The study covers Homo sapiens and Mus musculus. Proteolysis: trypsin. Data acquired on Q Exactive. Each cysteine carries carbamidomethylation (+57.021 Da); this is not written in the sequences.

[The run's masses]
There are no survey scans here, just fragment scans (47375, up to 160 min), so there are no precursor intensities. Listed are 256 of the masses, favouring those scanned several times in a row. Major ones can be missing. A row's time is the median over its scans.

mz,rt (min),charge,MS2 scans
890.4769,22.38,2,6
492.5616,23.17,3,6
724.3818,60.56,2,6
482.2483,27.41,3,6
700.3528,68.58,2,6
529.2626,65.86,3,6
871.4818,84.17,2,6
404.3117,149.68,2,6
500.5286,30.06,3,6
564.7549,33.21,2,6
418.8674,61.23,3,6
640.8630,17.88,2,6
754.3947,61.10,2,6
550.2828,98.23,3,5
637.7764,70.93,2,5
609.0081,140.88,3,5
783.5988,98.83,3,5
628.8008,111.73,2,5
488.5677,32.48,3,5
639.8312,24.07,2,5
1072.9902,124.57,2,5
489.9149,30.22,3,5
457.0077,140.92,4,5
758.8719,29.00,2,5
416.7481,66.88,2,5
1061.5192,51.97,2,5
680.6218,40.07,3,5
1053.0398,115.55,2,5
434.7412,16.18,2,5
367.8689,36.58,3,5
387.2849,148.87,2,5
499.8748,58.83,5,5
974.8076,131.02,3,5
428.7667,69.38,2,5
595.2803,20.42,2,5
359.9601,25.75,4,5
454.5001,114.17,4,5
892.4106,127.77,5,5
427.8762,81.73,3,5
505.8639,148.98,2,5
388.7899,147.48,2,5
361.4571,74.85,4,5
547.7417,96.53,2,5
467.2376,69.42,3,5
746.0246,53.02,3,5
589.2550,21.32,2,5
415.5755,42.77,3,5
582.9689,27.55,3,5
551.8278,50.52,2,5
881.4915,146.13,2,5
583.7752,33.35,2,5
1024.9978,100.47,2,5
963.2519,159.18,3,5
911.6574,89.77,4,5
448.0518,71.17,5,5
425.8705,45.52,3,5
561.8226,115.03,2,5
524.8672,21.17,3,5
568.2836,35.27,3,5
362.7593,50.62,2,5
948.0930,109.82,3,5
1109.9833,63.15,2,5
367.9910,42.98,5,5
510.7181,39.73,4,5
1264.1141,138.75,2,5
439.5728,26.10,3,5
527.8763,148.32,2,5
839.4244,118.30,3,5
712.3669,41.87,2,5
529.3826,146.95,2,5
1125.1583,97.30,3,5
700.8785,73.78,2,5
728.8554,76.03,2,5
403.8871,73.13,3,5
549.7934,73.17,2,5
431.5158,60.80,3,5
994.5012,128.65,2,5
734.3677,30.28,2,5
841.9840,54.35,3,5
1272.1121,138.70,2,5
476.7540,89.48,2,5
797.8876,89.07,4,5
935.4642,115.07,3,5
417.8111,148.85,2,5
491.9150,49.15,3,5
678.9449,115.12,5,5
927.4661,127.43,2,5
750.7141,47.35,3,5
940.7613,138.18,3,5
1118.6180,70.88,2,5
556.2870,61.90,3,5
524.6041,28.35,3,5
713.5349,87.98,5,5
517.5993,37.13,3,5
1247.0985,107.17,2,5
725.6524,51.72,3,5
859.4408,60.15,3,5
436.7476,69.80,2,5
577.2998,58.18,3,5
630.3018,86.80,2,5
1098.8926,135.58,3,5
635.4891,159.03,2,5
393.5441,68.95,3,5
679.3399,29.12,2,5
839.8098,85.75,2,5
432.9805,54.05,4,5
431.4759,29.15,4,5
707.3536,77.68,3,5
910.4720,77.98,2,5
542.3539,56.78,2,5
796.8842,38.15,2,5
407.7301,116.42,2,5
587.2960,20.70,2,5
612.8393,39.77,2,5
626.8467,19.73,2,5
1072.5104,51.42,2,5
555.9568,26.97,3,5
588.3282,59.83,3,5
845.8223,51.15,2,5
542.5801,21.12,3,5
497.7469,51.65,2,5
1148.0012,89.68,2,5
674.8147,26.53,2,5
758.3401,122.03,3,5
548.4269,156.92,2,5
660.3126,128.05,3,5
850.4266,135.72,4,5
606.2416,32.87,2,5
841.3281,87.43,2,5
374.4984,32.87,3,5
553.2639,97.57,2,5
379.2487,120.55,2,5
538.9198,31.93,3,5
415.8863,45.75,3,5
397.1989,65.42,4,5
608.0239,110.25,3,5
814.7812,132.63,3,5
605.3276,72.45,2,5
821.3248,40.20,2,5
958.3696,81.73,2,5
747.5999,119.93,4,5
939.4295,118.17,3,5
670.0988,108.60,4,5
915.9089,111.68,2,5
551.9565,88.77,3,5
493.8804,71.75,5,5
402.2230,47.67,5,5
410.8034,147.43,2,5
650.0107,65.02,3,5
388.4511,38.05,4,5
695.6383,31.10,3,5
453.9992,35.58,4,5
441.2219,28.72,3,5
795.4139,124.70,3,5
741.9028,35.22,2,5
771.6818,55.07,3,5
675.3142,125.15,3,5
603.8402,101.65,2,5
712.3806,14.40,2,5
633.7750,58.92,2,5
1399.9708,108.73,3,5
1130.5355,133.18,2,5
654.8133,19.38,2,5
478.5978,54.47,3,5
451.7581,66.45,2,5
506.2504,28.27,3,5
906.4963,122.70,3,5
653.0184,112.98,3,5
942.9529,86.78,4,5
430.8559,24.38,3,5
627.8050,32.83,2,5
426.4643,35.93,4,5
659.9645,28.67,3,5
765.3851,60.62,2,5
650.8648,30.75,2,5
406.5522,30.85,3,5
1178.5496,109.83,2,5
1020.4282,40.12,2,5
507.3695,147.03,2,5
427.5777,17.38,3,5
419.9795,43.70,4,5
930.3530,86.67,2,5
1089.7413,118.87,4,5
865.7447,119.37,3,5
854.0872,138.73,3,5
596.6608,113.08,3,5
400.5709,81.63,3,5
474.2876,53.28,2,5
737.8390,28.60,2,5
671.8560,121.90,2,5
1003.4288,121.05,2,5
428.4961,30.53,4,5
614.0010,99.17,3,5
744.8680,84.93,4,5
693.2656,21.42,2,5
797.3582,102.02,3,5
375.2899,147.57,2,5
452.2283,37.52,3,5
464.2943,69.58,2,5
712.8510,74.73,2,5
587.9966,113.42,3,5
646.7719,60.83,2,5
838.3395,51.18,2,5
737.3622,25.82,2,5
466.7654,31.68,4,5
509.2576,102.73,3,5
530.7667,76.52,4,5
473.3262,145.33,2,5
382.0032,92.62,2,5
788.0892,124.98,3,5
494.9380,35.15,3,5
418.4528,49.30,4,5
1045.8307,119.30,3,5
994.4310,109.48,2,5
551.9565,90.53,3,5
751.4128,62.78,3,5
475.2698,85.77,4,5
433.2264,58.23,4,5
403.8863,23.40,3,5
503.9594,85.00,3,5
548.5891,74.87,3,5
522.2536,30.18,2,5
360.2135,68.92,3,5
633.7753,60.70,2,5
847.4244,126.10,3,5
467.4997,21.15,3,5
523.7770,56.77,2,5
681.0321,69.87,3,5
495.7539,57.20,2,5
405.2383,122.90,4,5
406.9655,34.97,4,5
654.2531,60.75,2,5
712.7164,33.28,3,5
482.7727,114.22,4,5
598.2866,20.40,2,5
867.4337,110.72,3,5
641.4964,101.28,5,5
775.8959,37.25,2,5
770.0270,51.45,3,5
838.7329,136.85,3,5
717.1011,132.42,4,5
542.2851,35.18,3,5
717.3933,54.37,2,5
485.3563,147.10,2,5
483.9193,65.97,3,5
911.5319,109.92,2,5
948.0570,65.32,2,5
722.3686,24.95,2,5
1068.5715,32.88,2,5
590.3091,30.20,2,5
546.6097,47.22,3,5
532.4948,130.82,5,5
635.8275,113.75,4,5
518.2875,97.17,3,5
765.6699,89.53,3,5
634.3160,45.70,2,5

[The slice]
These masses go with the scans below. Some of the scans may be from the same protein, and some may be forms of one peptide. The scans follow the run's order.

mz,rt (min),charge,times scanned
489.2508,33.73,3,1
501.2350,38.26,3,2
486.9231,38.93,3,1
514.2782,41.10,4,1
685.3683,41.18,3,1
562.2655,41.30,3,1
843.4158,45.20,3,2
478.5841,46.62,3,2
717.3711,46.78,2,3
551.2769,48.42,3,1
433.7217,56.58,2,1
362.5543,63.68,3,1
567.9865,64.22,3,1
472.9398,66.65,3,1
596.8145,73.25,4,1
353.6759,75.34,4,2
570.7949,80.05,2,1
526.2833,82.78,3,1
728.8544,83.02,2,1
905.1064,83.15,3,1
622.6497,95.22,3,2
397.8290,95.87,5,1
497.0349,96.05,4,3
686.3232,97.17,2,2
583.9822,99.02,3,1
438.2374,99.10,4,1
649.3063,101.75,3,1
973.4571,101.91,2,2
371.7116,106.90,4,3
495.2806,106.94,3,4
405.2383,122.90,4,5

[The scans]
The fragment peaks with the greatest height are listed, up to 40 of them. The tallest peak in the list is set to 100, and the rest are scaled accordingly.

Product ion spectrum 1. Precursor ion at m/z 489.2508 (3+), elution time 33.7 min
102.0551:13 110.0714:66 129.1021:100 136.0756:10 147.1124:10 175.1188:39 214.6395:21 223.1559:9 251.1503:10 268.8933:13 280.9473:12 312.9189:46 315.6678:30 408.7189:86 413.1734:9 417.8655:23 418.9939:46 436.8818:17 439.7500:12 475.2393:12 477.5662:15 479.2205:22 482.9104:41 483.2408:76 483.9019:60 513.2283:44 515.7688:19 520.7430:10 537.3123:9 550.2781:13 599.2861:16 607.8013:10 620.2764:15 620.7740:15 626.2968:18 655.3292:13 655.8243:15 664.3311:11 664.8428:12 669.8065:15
Rank 1: HLDRSPESDRPR with an M+1 precursor (prob. 99%)
Peak annotations: precursor-NH3(3+) = 483.2408, imm(H) = 110.0714, precursor-H2O(3+) = 482.9104, y1 = 175.1188, y5(2+) = 315.6678, y3(2+) = 214.6395, y10-NH3(2+) = 599.2861, y11-NH3(2+) = 655.8243, imm(E) = 102.0551, y11-H2O(2+) = 655.3292, y9(2+) = 550.2781, y11(2+) = 664.3311, y10(2+) = 607.8013, b2 = 251.1503, a2 = 223.1559

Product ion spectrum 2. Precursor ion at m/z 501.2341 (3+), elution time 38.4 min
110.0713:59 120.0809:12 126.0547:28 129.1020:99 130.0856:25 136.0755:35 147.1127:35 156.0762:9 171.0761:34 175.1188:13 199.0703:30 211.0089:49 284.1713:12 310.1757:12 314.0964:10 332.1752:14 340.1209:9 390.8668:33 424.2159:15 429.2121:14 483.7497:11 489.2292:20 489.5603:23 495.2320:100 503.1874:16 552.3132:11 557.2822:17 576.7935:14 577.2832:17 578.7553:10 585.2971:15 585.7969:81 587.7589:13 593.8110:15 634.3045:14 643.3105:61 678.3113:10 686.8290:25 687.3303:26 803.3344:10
Rank 1: ESDGFREEKNYK (prob. 99%)
Peak annotations: precursor-H2O(3+) = 495.2320, y1-H2O = 129.1020, y9(2+) = 585.7969, y10(2+) = 643.3105, y1 = 147.1127, imm(Y) = 136.0755, y9(3+) = 390.8668, b2-H2O = 199.0703, y11(2+) M+1 = 687.3303, y11(2+) = 686.8290, y1-NH3 = 130.0856, y8(2+) = 557.2822, y9-NH3(2+) = 577.2832, y3 = 424.2159, y9-H2O(2+) = 576.7935, y10-H2O(2+) = 634.3045, y10(3+) = 429.2121, y5-H2O(2+) = 332.1752, b10-H2O(2+) = 587.7589, imm(F) = 120.0809, y2 = 310.1757, y7(2+) = 483.7497, y4 = 552.3132, b7-H2O = 803.3344, b3-H2O = 314.0964, y11-NH3(2+) = 678.3113

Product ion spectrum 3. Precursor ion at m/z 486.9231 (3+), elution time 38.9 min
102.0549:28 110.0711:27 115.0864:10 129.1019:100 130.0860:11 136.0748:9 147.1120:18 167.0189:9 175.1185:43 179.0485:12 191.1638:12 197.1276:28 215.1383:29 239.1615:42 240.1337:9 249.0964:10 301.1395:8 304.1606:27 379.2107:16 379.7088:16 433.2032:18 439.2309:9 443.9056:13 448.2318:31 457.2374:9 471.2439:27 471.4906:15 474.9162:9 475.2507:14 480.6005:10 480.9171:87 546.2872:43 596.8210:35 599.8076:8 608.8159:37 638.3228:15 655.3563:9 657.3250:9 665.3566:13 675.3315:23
Rank 1: ELERQKEIEER (prob. 99%)
Peak annotations: precursor-H2O(3+) = 480.9171, y4 = 546.2872, y1 = 175.1185, y9(2+) = 608.8159, b7-H2O(2+) = 448.2318, a2 = 215.1383, a1 = 102.0549, y2 = 304.1606, y5 = 675.3315, y3 = 433.2032, b5-H2O = 638.3228, y10(3+) = 443.9056, y10(2+) = 665.3566, b7(2+) = 457.2374, y5-H2O = 657.3250, y9-H2O(2+) = 599.8076

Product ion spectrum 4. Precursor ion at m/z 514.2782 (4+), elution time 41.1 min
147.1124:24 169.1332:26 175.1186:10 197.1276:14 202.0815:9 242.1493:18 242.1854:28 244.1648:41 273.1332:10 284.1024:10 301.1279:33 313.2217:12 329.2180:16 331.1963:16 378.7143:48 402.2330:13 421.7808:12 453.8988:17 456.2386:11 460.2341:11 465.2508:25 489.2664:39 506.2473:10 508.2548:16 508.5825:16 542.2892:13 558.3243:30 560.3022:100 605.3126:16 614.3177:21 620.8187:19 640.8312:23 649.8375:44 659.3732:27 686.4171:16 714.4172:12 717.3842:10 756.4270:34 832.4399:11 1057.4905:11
Rank 1: LKSPSQKQDGGTAPVASASPK (prob. 99%)
Peak annotations: y6 = 560.3022, y8(2+) = 378.7143, b13(2+) = 649.8375, y2 = 244.1648, y5 = 489.2664, y8 = 756.4270, b2 = 242.1854, y7 = 659.3732, internal-PV-CO = 169.1332, y1 = 147.1124, b13-H2O(2+) = 640.8312, b12(2+) = 614.3177, b3 = 329.2180, y3 = 331.1963, b12-H2O(2+) = 605.3126, internal-PV = 197.1276, y6-H2O = 542.2892, y4 = 402.2330

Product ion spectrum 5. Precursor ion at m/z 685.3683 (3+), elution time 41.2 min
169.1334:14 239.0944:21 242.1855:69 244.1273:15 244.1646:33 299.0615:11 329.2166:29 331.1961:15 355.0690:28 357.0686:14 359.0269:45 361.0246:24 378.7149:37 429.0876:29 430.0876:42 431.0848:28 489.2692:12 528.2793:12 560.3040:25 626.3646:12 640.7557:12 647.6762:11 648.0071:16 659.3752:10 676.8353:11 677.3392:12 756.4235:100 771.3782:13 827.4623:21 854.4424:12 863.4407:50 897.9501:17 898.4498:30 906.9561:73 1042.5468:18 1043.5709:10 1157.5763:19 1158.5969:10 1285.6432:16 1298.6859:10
Same neutral mass as scan 4, in a different charge state and at about the same time. Recurring here: that scan's b3, y2, y3, y5, y6, y7, y8 and y8(2+).
Rank 1: LKSPSQKQDGGTAPVASASPK (prob. 99%)
Peak annotations: y8 = 756.4235, y19(2+) = 906.9561, b2 = 242.1855, y18(2+) = 863.4407, y8(2+) = 378.7149, y2 = 244.1646, y19-NH3(2+) = 898.4498, b3 = 329.2166, y6 = 560.3040, y9 = 827.4623, y13 = 1157.5763, y12 = 1042.5468, y19-H2O(2+) = 897.9501, y20(3+) M+1 = 648.0071, y14 = 1285.6432, y3 = 331.1961, y5 = 489.2692, y18-H2O(2+) = 854.4424, y20(3+) = 647.6762, y7 = 659.3752, b13 = 1298.6859

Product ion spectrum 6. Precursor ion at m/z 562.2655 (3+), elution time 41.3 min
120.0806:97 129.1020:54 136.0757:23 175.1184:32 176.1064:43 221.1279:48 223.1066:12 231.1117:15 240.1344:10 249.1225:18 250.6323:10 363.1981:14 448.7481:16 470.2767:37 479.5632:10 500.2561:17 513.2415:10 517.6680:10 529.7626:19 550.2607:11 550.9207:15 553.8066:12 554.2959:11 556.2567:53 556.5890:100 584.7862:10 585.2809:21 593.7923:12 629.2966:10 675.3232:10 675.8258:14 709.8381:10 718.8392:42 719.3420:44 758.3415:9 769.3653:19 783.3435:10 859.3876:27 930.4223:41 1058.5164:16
Rank 1: FTSYQKATEEHSTR (prob. 90%)
Peak annotations: precursor-NH3(3+) = 556.5890, imm(F) = 120.0806, a2 = 221.1279, y12(2+) M+1 = 719.3420, y12(2+) = 718.8392, y8 = 930.4223, y1 = 175.1184, y7 = 859.3876, imm(Y) = 136.0757, y10-NH3(2+) = 585.2809, y13(2+) = 769.3653, y9(2+) = 529.7626, b2 = 249.1225, y4 = 500.2561, y9 = 1058.5164, b2-H2O = 231.1117, y3 = 363.1981, y11(2+) M+1 = 675.8258, y10(2+) = 593.7923, y10-H2O(2+) = 584.7862, y5 = 629.2966, y12-H2O(2+) = 709.8381, y11(2+) = 675.3232, y12(3+) = 479.5632, y13(3+) = 513.2415, y4(2+) = 250.6323, y6 = 758.3415

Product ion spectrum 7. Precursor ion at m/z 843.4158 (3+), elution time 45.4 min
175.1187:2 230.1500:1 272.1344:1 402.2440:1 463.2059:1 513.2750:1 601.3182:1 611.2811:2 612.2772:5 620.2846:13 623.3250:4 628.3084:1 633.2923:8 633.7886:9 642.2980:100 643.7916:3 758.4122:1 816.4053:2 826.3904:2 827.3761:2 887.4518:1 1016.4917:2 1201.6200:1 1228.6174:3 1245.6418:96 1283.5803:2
Rank 1: no peptide assigned

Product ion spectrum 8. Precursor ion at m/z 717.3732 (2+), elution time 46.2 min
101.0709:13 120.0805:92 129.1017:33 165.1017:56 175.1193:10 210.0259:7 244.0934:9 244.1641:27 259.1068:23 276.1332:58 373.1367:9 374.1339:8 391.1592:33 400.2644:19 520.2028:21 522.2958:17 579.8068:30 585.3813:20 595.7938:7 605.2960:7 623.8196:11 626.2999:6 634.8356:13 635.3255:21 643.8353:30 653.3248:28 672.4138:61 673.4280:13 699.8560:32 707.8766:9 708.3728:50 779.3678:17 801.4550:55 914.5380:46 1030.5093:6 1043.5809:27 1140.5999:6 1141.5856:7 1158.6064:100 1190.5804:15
Rank 1: FQDELESGKRPK (prob. 99%)
Peak annotations: y10 = 1158.6064, imm(F) = 120.0805, y6 = 672.4138, b2 = 276.1332, y7 = 801.4550, precursor-H2O(2+) = 708.3728, y8 = 914.5380, y1-H2O = 129.1017, b3 = 391.1592, y10(2+) = 579.8068, y11(2+) = 643.8353, y9 = 1043.5809, y2 = 244.1641, b2-NH3 = 259.1068, b4 = 520.2028, y5 = 585.3813, y3 = 400.2644, y9(2+) = 522.2958, b10 = 1190.5804, y11-H2O(2+) = 634.8356, imm(Q) = 101.0709, internal-QD = 244.0934, internal-QDE = 373.1367, b3-NH3 = 374.1339, b10(2+) = 595.7938, y10-NH3 = 1141.5856, y10-H2O = 1140.5999

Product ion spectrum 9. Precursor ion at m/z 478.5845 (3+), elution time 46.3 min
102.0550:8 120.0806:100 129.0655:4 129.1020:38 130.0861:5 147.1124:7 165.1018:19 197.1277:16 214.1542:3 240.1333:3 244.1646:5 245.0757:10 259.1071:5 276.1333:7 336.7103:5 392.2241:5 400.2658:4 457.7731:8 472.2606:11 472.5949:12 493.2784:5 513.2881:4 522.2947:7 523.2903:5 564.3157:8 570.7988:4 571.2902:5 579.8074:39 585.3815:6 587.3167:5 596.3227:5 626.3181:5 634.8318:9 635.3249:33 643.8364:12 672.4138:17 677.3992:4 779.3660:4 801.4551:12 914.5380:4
The same neutral mass as scan 8, at another charge and at about the same time. The peaks in common include that scan's y3, y5, y6, y7, y8, y9(2+), y10(2+) and y11(2+).
Rank 1: FQDELESGKRPK (prob. 99%)
Peak annotations: imm(F) = 120.0806, y10(2+) = 579.8074, y1-H2O = 129.1020, y6 = 672.4138, y11(2+) = 643.8364, y7 = 801.4551, internal-DE = 245.0757, y11-H2O(2+) = 634.8318, imm(E) = 102.0550, y8(2+) = 457.7731, y1 = 147.1124, b2 = 276.1333, y9(2+) = 522.2947, y5 = 585.3815, y6(2+) = 336.7103, b2-NH3 = 259.1071, y2 = 244.1646, y1-NH3 = 130.0861, y10-NH3(2+) = 571.2902, y7-H2O(2+) = 392.2241, y10-H2O(2+) = 570.7988, y8 = 914.5380, y3 = 400.2658, y9-H2O(2+) = 513.2881

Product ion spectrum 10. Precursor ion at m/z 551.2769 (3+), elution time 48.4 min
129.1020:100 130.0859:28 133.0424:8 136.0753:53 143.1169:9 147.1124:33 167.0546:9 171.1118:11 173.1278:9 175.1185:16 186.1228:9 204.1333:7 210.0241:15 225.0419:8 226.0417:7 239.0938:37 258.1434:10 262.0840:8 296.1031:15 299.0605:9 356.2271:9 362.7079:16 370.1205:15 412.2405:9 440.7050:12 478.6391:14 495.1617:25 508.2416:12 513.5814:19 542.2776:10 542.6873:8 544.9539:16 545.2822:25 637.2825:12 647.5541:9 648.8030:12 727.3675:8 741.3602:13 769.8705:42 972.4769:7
Rank 1: LGGKLSSEDKETMEK (prob. 99%)
Peak annotations: y1-H2O = 129.1020, y14(2+) = 769.8705, y1 = 147.1124, y1-NH3 = 130.0859, y14(3+) = 513.5814, y13(2+) = 741.3602, y11(2+) = 648.8030, y5 = 637.2825, y4 = 508.2416, y7(2+) = 440.7050, b2 = 171.1118, y2-H2O = 258.1434, b4 = 356.2271, a2 = 143.1169

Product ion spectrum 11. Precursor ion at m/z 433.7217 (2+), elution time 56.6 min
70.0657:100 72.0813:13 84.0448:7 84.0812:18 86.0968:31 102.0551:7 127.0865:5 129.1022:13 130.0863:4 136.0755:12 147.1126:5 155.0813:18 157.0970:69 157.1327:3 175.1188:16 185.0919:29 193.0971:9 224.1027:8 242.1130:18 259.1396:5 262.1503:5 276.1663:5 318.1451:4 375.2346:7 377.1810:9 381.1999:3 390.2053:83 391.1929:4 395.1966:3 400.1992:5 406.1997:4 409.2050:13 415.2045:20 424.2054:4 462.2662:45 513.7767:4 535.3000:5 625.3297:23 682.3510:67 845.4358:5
Rank 1: SPGYSVTR (prob. 99%)
Peak annotations: imm(P) = 70.0657, y7(2+) = 390.2053, a2 = 157.0970, y6 = 682.3510, y4 = 462.2662, b2 = 185.0919, y5 = 625.3297, b3 = 242.1130, internal-PG = 155.0813, y1 = 175.1188, imm(V) = 72.0813, imm(Y) = 136.0755, b3-H2O = 224.1027, y3 = 375.2346, y2-NH3 = 259.1396, y2 = 276.1663, internal-PG-CO = 127.0865, internal-PGY = 318.1451, y7-H2O(2+) = 381.1999

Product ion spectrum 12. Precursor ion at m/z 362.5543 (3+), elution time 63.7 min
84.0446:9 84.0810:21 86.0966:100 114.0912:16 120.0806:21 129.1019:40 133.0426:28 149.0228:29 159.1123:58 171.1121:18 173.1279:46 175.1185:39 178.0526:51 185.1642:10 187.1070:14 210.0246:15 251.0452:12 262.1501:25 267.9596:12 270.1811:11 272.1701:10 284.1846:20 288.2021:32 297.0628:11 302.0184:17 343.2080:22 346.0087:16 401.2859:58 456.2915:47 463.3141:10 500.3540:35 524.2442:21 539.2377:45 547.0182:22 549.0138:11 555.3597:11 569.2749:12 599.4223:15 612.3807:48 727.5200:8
Rank 1: CPTKVVLLR (prob. 99%)
Peak annotations: imm(L/I) = 86.0966, y3 = 401.2859, y1 = 175.1185, y4 = 500.3540, y2 = 288.2021, a1 = 133.0426, imm(K-NH3) = 84.0810, y5 = 599.4223, b5-NH3 = 569.2749, y8(2+) = 463.3141, y6 = 727.5200

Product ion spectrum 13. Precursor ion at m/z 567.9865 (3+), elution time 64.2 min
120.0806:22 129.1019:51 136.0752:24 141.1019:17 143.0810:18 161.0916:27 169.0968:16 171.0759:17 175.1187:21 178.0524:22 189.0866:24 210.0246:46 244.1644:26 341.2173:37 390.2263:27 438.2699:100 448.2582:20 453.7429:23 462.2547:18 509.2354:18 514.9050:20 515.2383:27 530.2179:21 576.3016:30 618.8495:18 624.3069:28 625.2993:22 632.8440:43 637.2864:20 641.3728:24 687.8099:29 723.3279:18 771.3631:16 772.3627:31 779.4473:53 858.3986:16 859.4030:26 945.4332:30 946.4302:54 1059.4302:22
Rank 1: ERLKNPNAPMLPPPK (prob. 90%)
Peak annotations: y4 = 438.2699, y7 = 779.4473, y1-H2O = 129.1019, b11(2+) = 632.8440, y3 = 341.2173, b10(2+) = 576.3016, y7(2+) = 390.2263, y2 = 244.1644, b5 = 641.3728, b8-NH3(2+) = 453.7429, b8(2+) = 462.2547

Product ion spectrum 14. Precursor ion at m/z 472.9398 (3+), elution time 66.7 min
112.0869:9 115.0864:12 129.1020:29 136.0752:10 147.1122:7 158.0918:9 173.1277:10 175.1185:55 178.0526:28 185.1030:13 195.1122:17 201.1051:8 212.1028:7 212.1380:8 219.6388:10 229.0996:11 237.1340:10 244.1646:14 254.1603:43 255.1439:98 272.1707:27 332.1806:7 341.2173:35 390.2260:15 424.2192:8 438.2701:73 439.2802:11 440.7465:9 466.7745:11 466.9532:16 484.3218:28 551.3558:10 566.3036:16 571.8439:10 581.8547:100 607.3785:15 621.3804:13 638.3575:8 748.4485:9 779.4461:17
Compared with scan 13, this peptide measures about 285.14 Da lighter. Recurring here: scan 13's y2, y3, y4, y7 and y7(2+).
Rank 1: LKNPNAPMLPPPK (prob. 99%)
Peak annotations: y4 = 438.2701, y3 = 341.2173, y1-H2O = 129.1020, y7 = 779.4461, y7(2+) = 390.2260, y2 = 244.1646, y4(2+) = 219.6388, y5 = 551.3558, b6 = 638.3575, y1 = 147.1122

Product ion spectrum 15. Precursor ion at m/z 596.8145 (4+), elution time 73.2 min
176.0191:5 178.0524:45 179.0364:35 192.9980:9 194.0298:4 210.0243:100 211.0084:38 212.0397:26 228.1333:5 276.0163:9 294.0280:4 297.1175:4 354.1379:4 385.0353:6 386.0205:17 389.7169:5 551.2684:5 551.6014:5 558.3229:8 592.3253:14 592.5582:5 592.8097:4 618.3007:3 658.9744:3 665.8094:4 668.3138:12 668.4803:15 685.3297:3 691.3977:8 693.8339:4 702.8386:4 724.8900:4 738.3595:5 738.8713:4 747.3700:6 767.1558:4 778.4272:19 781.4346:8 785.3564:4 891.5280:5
Rank 1: EGQGLGKHEQGLSTALSVEKTSK (prob. 60%)
Peak annotations: y7 = 778.4272, y5 = 592.3253, y6 = 691.3977, b15(2+) = 747.3700, y8 = 891.5280, b15-H2O(2+) = 738.3595, precursor-NH3(4+) = 592.5582, y7(2+) = 389.7169, b3-H2O = 297.1175, precursor-NH3(4+) M+1 = 592.8097, y14(2+) = 724.8900, b4-H2O = 354.1379, b14-H2O(2+) = 702.8386

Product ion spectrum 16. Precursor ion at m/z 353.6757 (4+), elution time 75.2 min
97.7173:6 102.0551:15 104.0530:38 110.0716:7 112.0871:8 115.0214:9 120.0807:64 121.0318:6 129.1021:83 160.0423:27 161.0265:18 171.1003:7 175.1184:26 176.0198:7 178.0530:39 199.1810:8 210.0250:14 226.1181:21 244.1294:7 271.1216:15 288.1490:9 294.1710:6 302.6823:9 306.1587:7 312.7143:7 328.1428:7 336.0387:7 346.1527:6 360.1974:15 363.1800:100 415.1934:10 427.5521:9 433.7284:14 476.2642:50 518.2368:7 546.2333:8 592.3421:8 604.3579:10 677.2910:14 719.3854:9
Rank 1: MREEFDKIGMR (prob. 99%)
Peak annotations: y3 = 363.1800, imm(F) = 120.0807, y4 = 476.2642, imm(M) = 104.0530, y1 = 175.1184, y6(2+) = 360.1974, b2-NH3 = 271.1216, imm(E) = 102.0551, y7(2+) = 433.7284, y5 = 604.3579, internal-REE = 415.1934, y10(3+) = 427.5521, y5(2+) = 302.6823, y6 = 719.3854, b2 = 288.1490, b4 = 546.2333, imm(R-NH3) = 112.0871, internal-DK = 244.1294, y2 = 306.1587, a4 = 518.2368, y3-NH3 = 346.1527, y5-NH3(2+) = 294.1710

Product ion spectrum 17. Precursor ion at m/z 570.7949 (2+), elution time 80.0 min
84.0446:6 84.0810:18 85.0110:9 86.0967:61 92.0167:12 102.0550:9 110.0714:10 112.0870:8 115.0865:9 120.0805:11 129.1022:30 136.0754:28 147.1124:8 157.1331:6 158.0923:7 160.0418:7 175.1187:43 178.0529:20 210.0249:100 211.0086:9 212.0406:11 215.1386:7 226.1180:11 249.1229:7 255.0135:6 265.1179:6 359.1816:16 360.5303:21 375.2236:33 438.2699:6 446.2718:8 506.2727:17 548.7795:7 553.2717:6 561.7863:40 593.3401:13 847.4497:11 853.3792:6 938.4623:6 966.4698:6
Rank 1: EFDRFGTIR (prob. 99%)
Peak annotations: imm(L/I) = 86.0967, y1 = 175.1187, precursor-H2O(2+) = 561.7863, y6(2+) = 375.2236, y8(2+) = 506.2727, y5 = 593.3401, imm(F) = 120.0805, y7-NH3 = 847.4497, a1 = 102.0550, y4 = 446.2718, imm(R-NH3) = 112.0870, a2 = 249.1229, y1-NH3 = 158.0923, internal-TI = 215.1386, imm(E-H2O) = 84.0446, b8 = 966.4698, b7 = 853.3792

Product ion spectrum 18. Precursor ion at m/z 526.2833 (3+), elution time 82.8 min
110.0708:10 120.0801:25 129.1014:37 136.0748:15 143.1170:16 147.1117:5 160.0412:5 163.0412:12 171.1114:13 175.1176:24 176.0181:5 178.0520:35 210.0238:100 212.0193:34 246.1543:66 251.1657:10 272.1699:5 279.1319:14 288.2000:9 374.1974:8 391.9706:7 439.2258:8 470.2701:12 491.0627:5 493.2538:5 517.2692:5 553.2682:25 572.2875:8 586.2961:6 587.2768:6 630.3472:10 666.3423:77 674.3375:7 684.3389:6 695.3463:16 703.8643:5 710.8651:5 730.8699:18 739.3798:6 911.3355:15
Rank 1: VAFVNFRRPEDAR (prob. 90%)
Peak annotations: b11(2+) = 666.3423, y2 = 246.1543, imm(F) = 120.0801, y1 = 175.1176, y12-NH3(2+) = 730.8699, y11-NH3(2+) = 695.3463, a2 = 143.1170, b2 = 171.1114, y9-NH3(2+) = 572.2875, y12(2+) = 739.3798, y5 = 587.2768, y12(3+) = 493.2538, y11(2+) = 703.8643

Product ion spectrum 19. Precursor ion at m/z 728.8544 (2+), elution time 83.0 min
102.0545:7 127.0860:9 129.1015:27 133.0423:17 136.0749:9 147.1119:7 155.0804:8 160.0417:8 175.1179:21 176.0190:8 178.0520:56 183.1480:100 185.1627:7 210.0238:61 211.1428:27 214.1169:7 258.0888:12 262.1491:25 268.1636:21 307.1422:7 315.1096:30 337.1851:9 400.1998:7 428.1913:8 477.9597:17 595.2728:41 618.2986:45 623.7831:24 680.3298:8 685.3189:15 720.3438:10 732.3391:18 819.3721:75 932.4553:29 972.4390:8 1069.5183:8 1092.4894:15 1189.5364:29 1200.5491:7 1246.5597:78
Rank 1: PIGPCISNPCVSR (prob. 99%)
Peak annotations: a2 = 183.1480, y11 = 1246.5597, y7 = 819.3721, y5 = 618.2986, y10(2+) = 595.2728, internal-GPC = 315.1096, y10 = 1189.5364, y8 = 932.4553, b2 = 211.1428, y2 = 262.1491, y11(2+) = 623.7831, y1 = 175.1179, b3 = 268.1636, y6 = 732.3391, imm(C(cam)) = 133.0423, y9 = 1092.4894, internal-PC = 258.0888, precursor-NH3(2+) = 720.3438, internal-GP-CO = 127.0860, internal-GP = 155.0804, y12(2+) = 680.3298, internal-IGPC = 428.1913

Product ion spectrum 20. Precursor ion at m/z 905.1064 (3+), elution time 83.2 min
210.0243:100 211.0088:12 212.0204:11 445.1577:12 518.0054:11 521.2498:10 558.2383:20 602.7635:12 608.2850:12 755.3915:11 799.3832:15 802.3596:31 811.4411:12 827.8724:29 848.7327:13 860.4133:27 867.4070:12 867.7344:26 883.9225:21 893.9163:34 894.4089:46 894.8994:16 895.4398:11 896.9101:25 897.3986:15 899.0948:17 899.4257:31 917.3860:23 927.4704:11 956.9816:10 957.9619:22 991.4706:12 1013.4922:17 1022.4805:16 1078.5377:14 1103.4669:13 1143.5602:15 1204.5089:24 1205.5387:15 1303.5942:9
Rank 1: IGEEEIQKPEEKVTWDGHSGSMAR (prob. 90%)
Peak annotations: y16(2+) = 893.9163, y8 = 802.3596, precursor-NH3(3+) = 899.4257, y23(3+) M+1 = 867.7344, y11 = 1204.5089, y9 = 917.3860, y17(2+) = 957.9619, b5 = 558.2383, y18-NH3(2+) = 1013.4922, precursor-H2O(3+) = 899.0948, b7 = 799.3832, y19(2+) = 1078.5377, y10 = 1103.4669, y11(2+) = 602.7635, y23(3+) = 867.4070, internal-GEEE = 445.1577, y6 = 608.2850, b13(2+) = 755.3915, b8 = 927.4704, y5 = 521.2498, y12 = 1303.5942

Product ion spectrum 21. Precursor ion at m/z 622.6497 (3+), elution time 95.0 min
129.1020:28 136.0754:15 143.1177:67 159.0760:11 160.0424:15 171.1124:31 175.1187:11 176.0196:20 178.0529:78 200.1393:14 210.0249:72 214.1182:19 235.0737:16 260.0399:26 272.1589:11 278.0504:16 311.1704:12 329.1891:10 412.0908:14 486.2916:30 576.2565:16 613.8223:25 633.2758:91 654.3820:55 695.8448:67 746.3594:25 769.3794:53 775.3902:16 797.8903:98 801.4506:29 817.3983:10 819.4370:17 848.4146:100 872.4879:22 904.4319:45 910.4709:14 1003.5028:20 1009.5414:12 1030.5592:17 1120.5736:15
Rank 1: GLTGFGSRSVSALGSCGPR (prob. 99%)
Peak annotations: y17(2+) = 848.4146, b17(2+) = 797.8903, y6 = 633.2758, a2 = 143.1177, y14(2+) = 695.8448, b16(2+) = 769.3794, y9 = 904.4319, b2 = 171.1124, y7 = 746.3594, y10 = 1003.5028, y5 = 576.2565, b12 = 1120.5736, b4-H2O = 311.1704, b3 = 272.1589, y1 = 175.1187, internal-TG = 159.0760, y8 = 817.3983, y3 = 329.1891

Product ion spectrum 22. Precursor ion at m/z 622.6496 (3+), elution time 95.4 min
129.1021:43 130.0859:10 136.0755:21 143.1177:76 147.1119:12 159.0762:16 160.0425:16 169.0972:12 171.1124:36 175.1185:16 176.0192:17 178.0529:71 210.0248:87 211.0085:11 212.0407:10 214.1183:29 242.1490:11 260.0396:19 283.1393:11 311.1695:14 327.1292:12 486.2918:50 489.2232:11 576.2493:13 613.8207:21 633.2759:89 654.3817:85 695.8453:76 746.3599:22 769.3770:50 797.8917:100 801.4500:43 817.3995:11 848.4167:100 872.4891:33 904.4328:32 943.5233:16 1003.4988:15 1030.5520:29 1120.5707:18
Same precursor as scan 21 and at about the same time. Shared peaks include that scan's y5, y6, y7, y8, y9, y10, y14(2+) and y17(2+).
Rank 1: GLTGFGSRSVSALGSCGPR (prob. 99%)
Peak annotations: b17(2+) = 797.8917, y17(2+) = 848.4167, y6 = 633.2759, y14(2+) = 695.8453, a2 = 143.1177, b16(2+) = 769.3770, b2 = 171.1124, y9 = 904.4328, y7 = 746.3599, b12 = 1120.5707, y1 = 175.1185, internal-TG = 159.0762, y10 = 1003.4988, b4-H2O = 311.1695, y5 = 576.2493, y4 = 489.2232, y8 = 817.3995, internal-ALG = 242.1490

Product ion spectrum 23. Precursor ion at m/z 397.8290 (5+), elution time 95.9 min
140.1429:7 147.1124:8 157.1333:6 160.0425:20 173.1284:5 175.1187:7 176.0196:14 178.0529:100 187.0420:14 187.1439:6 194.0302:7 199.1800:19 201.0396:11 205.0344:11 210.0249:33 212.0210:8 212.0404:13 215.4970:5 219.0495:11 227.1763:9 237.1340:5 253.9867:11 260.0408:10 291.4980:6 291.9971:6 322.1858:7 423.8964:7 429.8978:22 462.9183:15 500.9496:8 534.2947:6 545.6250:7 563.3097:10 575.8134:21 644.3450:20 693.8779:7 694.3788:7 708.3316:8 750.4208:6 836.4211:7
Rank 1: LLASTLVHSVKKEQEFR (prob. 99%)
Peak annotations: y10(3+) = 429.8978, y9(2+) = 575.8134, y10(2+) = 644.3450, a2 = 199.1800, y11(3+) = 462.9183, y14(3+) = 563.3097, b2 = 227.1763, y5 = 708.3316, y11(2+) M+1 = 694.3788, y11(2+) = 693.8779, y6 = 836.4211, y2 = 322.1858, y1 = 175.1187, y13(3+) = 534.2947, y12(2+) = 750.4208

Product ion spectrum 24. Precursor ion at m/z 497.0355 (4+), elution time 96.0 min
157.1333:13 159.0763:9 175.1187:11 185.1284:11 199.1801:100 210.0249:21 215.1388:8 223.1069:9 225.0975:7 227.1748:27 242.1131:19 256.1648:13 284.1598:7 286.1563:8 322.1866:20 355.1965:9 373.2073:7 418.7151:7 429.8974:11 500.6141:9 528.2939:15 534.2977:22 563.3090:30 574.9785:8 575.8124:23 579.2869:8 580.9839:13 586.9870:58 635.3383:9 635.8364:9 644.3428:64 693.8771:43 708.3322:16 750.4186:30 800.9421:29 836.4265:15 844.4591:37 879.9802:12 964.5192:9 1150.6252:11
The same neutral mass as scan 23, in a different charge state and at about the same time. Recurring here: scan 23's y6, y9(2+), y10(2+), y10(3+), y11(2+), y12(2+), y13(3+) and y14(3+).
Rank 1: LLASTLVHSVKKEQEFR (prob. 99%)
Peak annotations: a2 = 199.1801, y10(2+) = 644.3428, y15(3+) = 586.9870, y11(2+) = 693.8771, y14(2+) = 844.4591, y14(3+) = 563.3090, y12(2+) = 750.4186, y13(2+) = 800.9421, b2 = 227.1748, y9(2+) = 575.8124, y13(3+) = 534.2977, y2 = 322.1866, y5 = 708.3322, y6 = 836.4265, internal-LA-CO = 157.1333, y15(2+) = 879.9802, y9 = 1150.6252, y10(3+) = 429.8974, internal-LA = 185.1284, y1 = 175.1187, y12(3+) = 500.6141, y8(3+) = 355.1965, y10-H2O(2+) M+1 = 635.8364, internal-AS = 159.0763, y10-H2O(2+) = 635.3383, y7 = 964.5192, y4 = 579.2869, internal-TL = 215.1388, y6(2+) = 418.7151, internal-LAST = 373.2073, internal-HS = 225.0975

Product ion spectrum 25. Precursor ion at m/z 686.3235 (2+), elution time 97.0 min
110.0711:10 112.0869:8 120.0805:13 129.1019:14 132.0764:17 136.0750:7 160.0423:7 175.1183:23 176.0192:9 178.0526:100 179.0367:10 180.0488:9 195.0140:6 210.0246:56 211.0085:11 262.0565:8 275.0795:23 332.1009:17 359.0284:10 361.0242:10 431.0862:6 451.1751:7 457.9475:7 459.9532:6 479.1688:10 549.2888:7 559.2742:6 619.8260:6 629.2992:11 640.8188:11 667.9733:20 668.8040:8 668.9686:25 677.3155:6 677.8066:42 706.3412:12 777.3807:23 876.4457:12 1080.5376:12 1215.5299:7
Rank 1: NCGFVAFMNRR (prob. 99%)
Peak annotations: precursor-NH3(2+) = 677.8066, b2 = 275.0795, y6-NH3 = 777.3807, y1 = 175.1183, b3 = 332.1009, imm(F) = 120.0805, y5-NH3 = 706.3412, y7-NH3 = 876.4457, y9-NH3 = 1080.5376, y10(2+) = 629.2992, b4 = 479.1688, imm(R-NH3) = 112.0869, a4 = 451.1751, y9(2+) = 549.2888, precursor-H2O(2+) = 677.3155, y4-NH3 = 559.2742

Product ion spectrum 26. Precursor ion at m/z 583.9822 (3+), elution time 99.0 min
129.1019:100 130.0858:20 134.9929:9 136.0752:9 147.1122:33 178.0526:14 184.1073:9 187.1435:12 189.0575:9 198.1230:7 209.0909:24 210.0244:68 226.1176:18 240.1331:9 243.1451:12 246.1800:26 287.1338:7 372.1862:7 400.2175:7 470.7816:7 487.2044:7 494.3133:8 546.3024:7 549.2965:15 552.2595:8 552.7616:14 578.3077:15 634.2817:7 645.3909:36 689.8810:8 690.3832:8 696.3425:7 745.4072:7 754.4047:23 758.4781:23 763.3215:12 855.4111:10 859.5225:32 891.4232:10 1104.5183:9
Rank 1: NKEDFEKTLSQAIVK (prob. 99%)
Peak annotations: y1-H2O = 129.1019, y6 = 645.3909, y1 = 147.1122, y8 = 859.5225, y2 = 246.1800, y7 = 758.4781, y13(2+) = 754.4047, y1-NH3 = 130.0858, b2-NH3 = 226.1176, precursor-NH3(3+) = 578.3077, b6 = 763.3215, b2 = 243.1451, b7 = 891.4232, y12(2+) M+1 = 690.3832, y12(2+) = 689.8810, y9(2+) = 494.3133, b12(2+) = 696.3425, b3 = 372.1862, internal-SQA = 287.1338, b5 = 634.2817, internal-LSQA = 400.2175

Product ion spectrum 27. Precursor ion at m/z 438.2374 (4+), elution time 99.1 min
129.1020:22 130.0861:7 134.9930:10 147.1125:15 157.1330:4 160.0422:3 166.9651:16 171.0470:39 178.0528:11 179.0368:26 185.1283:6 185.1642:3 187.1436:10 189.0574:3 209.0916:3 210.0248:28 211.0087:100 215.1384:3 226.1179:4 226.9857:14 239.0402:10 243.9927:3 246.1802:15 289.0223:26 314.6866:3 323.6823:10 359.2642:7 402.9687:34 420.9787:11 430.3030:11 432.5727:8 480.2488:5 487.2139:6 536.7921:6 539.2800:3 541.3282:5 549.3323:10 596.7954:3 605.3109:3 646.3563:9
Rank 1: NKEDFEKTLSQAIVK (prob. 90%)
Peak annotations: y1-H2O = 129.1020, y1 = 147.1125, y2 = 246.1802, y4 = 430.3030, y1-NH3 = 130.0861, y3 = 359.2642, b4 = 487.2139, y5-NH3 = 541.3282, b2-NH3 = 226.1179, y6-NH3(2+) = 314.6866, b10(2+) = 596.7954

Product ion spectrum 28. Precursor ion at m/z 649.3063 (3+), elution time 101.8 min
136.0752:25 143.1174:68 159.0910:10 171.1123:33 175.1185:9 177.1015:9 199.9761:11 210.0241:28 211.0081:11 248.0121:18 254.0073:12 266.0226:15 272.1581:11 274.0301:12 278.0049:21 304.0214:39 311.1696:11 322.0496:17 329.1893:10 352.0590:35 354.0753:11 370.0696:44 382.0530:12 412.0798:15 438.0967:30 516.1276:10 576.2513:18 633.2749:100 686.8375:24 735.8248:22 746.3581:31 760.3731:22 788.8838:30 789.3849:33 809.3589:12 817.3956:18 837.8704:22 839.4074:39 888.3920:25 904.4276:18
Against scan 21, this peptide measures about 79.97 Da heavier. Shared peaks include that scan's b3, y1, y3, y5, y6, y7, y8 and y9. Moved by the same mass, divided by the ion's charge: that scan's b16(2+) to 809.3589, b17(2+) to 837.8704, y14(2+) to 735.8248, y17(2+) to 888.3920.
Rank 1: GLTGFGSRS(ph)VSALGSCGPR (prob. 55%); GLTGFGS(ph)RSVSALGSCGPR (prob. 40%)
Peak annotations under the best match: y6 = 633.2749, a2 = 143.1174, y17-H3PO4(2+) = 839.4074, b17-H3PO4(2+) M+1 = 789.3849, b2 = 171.1123, y7 = 746.3581, b17-H3PO4(2+) = 788.8838, y17(2+) = 888.3920, y14-H3PO4(2+) = 686.8375, y14(2+) = 735.8248, b17(2+) = 837.8704, b16-H3PO4(2+) = 760.3731, y8 = 817.3956, y5 = 576.2513, y9 = 904.4276, b16(2+) = 809.3589, b3 = 272.1581, b4-H2O = 311.1696, y3 = 329.1893, y1 = 175.1185

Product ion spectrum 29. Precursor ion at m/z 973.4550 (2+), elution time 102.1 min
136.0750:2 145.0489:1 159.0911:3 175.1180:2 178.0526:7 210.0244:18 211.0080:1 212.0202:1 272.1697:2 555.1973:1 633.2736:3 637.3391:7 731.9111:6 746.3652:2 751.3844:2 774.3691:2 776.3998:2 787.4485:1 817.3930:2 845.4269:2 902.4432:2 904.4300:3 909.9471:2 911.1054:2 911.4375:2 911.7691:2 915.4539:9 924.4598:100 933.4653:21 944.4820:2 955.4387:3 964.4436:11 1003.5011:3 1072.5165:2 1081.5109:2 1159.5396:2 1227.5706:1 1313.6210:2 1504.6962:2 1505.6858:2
Relative to scan 21, the neutral mass is about 79.97 Da heavier. The peaks in common include that scan's y1, y6, y7, y8, y9 and y10.
Rank 1: GLTGFGSRS(ph)VSALGSCGPR (prob. 85%)
Peak annotations: precursor-H3PO4(2+) = 924.4598, precursor-H2O(2+) = 964.4436, y6 = 633.2736, y9 = 904.4300, y10 = 1003.5011, y7 = 746.3652, y1 = 175.1180, b13 = 1313.6210, y8 = 817.3930, b9-H3PO4 = 845.4269, b10-H3PO4 = 944.4820, y2 = 272.1697, y11-H3PO4 = 1072.5165, b8 = 776.3998

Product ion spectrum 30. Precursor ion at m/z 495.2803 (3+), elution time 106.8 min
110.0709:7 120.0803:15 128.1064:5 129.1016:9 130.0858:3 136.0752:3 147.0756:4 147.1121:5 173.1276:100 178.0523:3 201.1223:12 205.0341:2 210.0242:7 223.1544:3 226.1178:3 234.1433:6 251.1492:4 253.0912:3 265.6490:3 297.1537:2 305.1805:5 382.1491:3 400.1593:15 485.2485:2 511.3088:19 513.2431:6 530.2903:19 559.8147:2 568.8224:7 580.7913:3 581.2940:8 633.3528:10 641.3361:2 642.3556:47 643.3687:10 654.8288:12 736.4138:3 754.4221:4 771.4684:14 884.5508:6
Rank 1: SIFDHIKLPQASK (prob. 99%)
Peak annotations: a2 = 173.1276, y11(2+) = 642.3556, y5 = 530.2903, y9(2+) = 511.3088, internal-FDH = 400.1593, imm(F) = 120.0803, y7 = 771.4684, b2 = 201.1223, y6 = 643.3687, y11-H2O(2+) = 633.3528, y1-H2O = 129.1016, imm(H) = 110.0709, y10(2+) = 568.8224, y8 = 884.5508, internal-IFDH = 513.2431, y2 = 234.1433, y3 = 305.1805, y1 = 147.1121, internal-HI = 251.1492, internal-PQ = 226.1178, y1-NH3 = 130.0858, internal-DH = 253.0912, internal-HI-CO = 223.1544, y5(2+) = 265.6490, y10-H2O(2+) = 559.8147, internal-PQA = 297.1537

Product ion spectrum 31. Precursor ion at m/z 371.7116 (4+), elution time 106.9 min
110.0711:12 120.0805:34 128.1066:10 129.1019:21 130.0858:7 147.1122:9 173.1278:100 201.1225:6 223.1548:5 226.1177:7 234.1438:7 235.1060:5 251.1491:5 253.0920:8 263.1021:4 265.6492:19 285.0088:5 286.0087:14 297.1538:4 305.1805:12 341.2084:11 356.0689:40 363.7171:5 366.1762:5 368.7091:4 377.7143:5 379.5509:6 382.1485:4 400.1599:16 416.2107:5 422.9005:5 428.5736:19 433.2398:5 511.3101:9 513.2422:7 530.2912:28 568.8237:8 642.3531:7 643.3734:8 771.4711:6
Same neutral mass as scan 30, at another charge and at about the same time. Shared peaks include scan 30's y3, y5, y5(2+), y6, y7, y9(2+), y10(2+) and y11(2+).
Rank 1: SIFDHIKLPQASK (prob. 99%)
Peak annotations: a2 = 173.1278, imm(F) = 120.0805, y5 = 530.2912, y1-H2O = 129.1019, y5(2+) = 265.6492, y11(3+) = 428.5736, internal-FDH = 400.1599, imm(H) = 110.0711, y3 = 305.1805, y9(3+) = 341.2084, y9(2+) = 511.3101, y1 = 147.1122, internal-DH = 253.0920, y6 = 643.3734, y10(2+) = 568.8237, y1-NH3 = 130.0858, internal-IFDH = 513.2422, y11(2+) = 642.3531, y2 = 234.1438, internal-PQ = 226.1177, b2 = 201.1225, y10(3+) = 379.5509, y7 = 771.4711, internal-HI = 251.1491, internal-HI-CO = 223.1548, internal-FD-CO = 235.1060, y4 = 433.2398, internal-DHI = 366.1762, y4-NH3 = 416.2107, internal-PQA = 297.1538, internal-FD = 263.1021

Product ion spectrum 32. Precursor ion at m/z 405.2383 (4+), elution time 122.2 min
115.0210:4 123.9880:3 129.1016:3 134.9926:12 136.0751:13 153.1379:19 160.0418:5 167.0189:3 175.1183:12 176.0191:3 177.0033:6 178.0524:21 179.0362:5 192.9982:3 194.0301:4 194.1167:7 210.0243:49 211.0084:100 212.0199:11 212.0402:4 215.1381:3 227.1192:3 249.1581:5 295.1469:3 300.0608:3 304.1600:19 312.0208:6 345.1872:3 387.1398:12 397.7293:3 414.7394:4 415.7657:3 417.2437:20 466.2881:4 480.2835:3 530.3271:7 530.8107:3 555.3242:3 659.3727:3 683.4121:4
Rank 1: TNDFGKLKAILIER (prob. 50%)
Peak annotations: y3 = 417.2437, y2 = 304.1600, y1 = 175.1183, y4 = 530.3271

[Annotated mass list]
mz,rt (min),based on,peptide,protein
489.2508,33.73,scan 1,HLDRSPESDRPR with an M+1 precursor,RBM15
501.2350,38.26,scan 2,ESDGFREEKNYK,BCLAF1
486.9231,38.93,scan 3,ELERQKEIEER,RBM17
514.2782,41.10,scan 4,LKSPSQKQDGGTAPVASASPK,RBM15
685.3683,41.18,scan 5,LKSPSQKQDGGTAPVASASPK,RBM15
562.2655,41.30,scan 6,FTSYQKATEEHSTR,BCLAF1
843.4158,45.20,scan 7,no label,-
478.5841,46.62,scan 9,FQDELESGKRPK,U2SURP
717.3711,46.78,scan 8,FQDELESGKRPK,U2SURP
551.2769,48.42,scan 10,LGGKLSSEDKETMEK,HSPA5
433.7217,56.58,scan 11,SPGYSVTR,-
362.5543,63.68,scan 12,CPTKVVLLR,RBM17
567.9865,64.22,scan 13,ERLKNPNAPMLPPPK,U2SURP
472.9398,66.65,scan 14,LKNPNAPMLPPPK,U2SURP
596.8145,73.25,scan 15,EGQGLGKHEQGLSTALSVEKTSK (uncertain),"RBM17, if the peptide is right"
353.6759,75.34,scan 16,MREEFDKIGMR,NUDT21
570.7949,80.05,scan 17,EFDRFGTIR,RBM15
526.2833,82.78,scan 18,VAFVNFRRPEDAR,RBM15
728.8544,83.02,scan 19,PIGPCISNPCVSR,-
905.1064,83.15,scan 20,IGEEEIQKPEEKVTWDGHSGSMAR,SF3A1
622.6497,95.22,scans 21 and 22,GLTGFGSRSVSALGSCGPR,-
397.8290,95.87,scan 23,LLASTLVHSVKKEQEFR,BCLAF1
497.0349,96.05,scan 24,LLASTLVHSVKKEQEFR,BCLAF1
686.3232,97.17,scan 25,NCGFVAFMNRR,U2SURP
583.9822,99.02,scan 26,NKEDFEKTLSQAIVK,U2SURP
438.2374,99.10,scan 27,NKEDFEKTLSQAIVK,U2SURP
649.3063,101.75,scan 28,GLTGFGSRS(ph)VSALGSCGPR (site uncertain),-
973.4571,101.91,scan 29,GLTGFGSRS(ph)VSALGSCGPR,-
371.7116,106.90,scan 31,SIFDHIKLPQASK,BCLAF1
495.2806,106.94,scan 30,SIFDHIKLPQASK,BCLAF1
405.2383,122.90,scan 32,TNDFGKLKAILIER (only a guess),-

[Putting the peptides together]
- Scans 1, 4, 5, 17 and 18: 4 peptides of RNA-binding protein 15 (RBM15, Q96T37, Homo sapiens). These scans cover residues 217-229, 474-482, 652-663 and 763-783 of its 977 residues.
- Scans 2, 6, 23, 24, 30 and 31: 4 peptides of Bcl-2-associated transcription factor 1 (BCLAF1, Q9NYF8, Homo sapiens). These scans cover residues 449-460, 570-599 and 632-645 of its 920 residues.
- Scans 3 and 12: 2 peptides of Splicing factor 45 (RBM17, Q96I25, Homo sapiens). These scans cover residues 124-134 and 302-310 of its 401 residues. Scan 15 may belong here too.
- Scans 8, 9, 13, 14, 25, 26 and 27: 5 peptides of U2 snRNP-associated SURP motif-containing protein (U2SURP, O15042, Homo sapiens). These scans cover residues 319-329, 389-418 and 854-865 of its 1029 residues.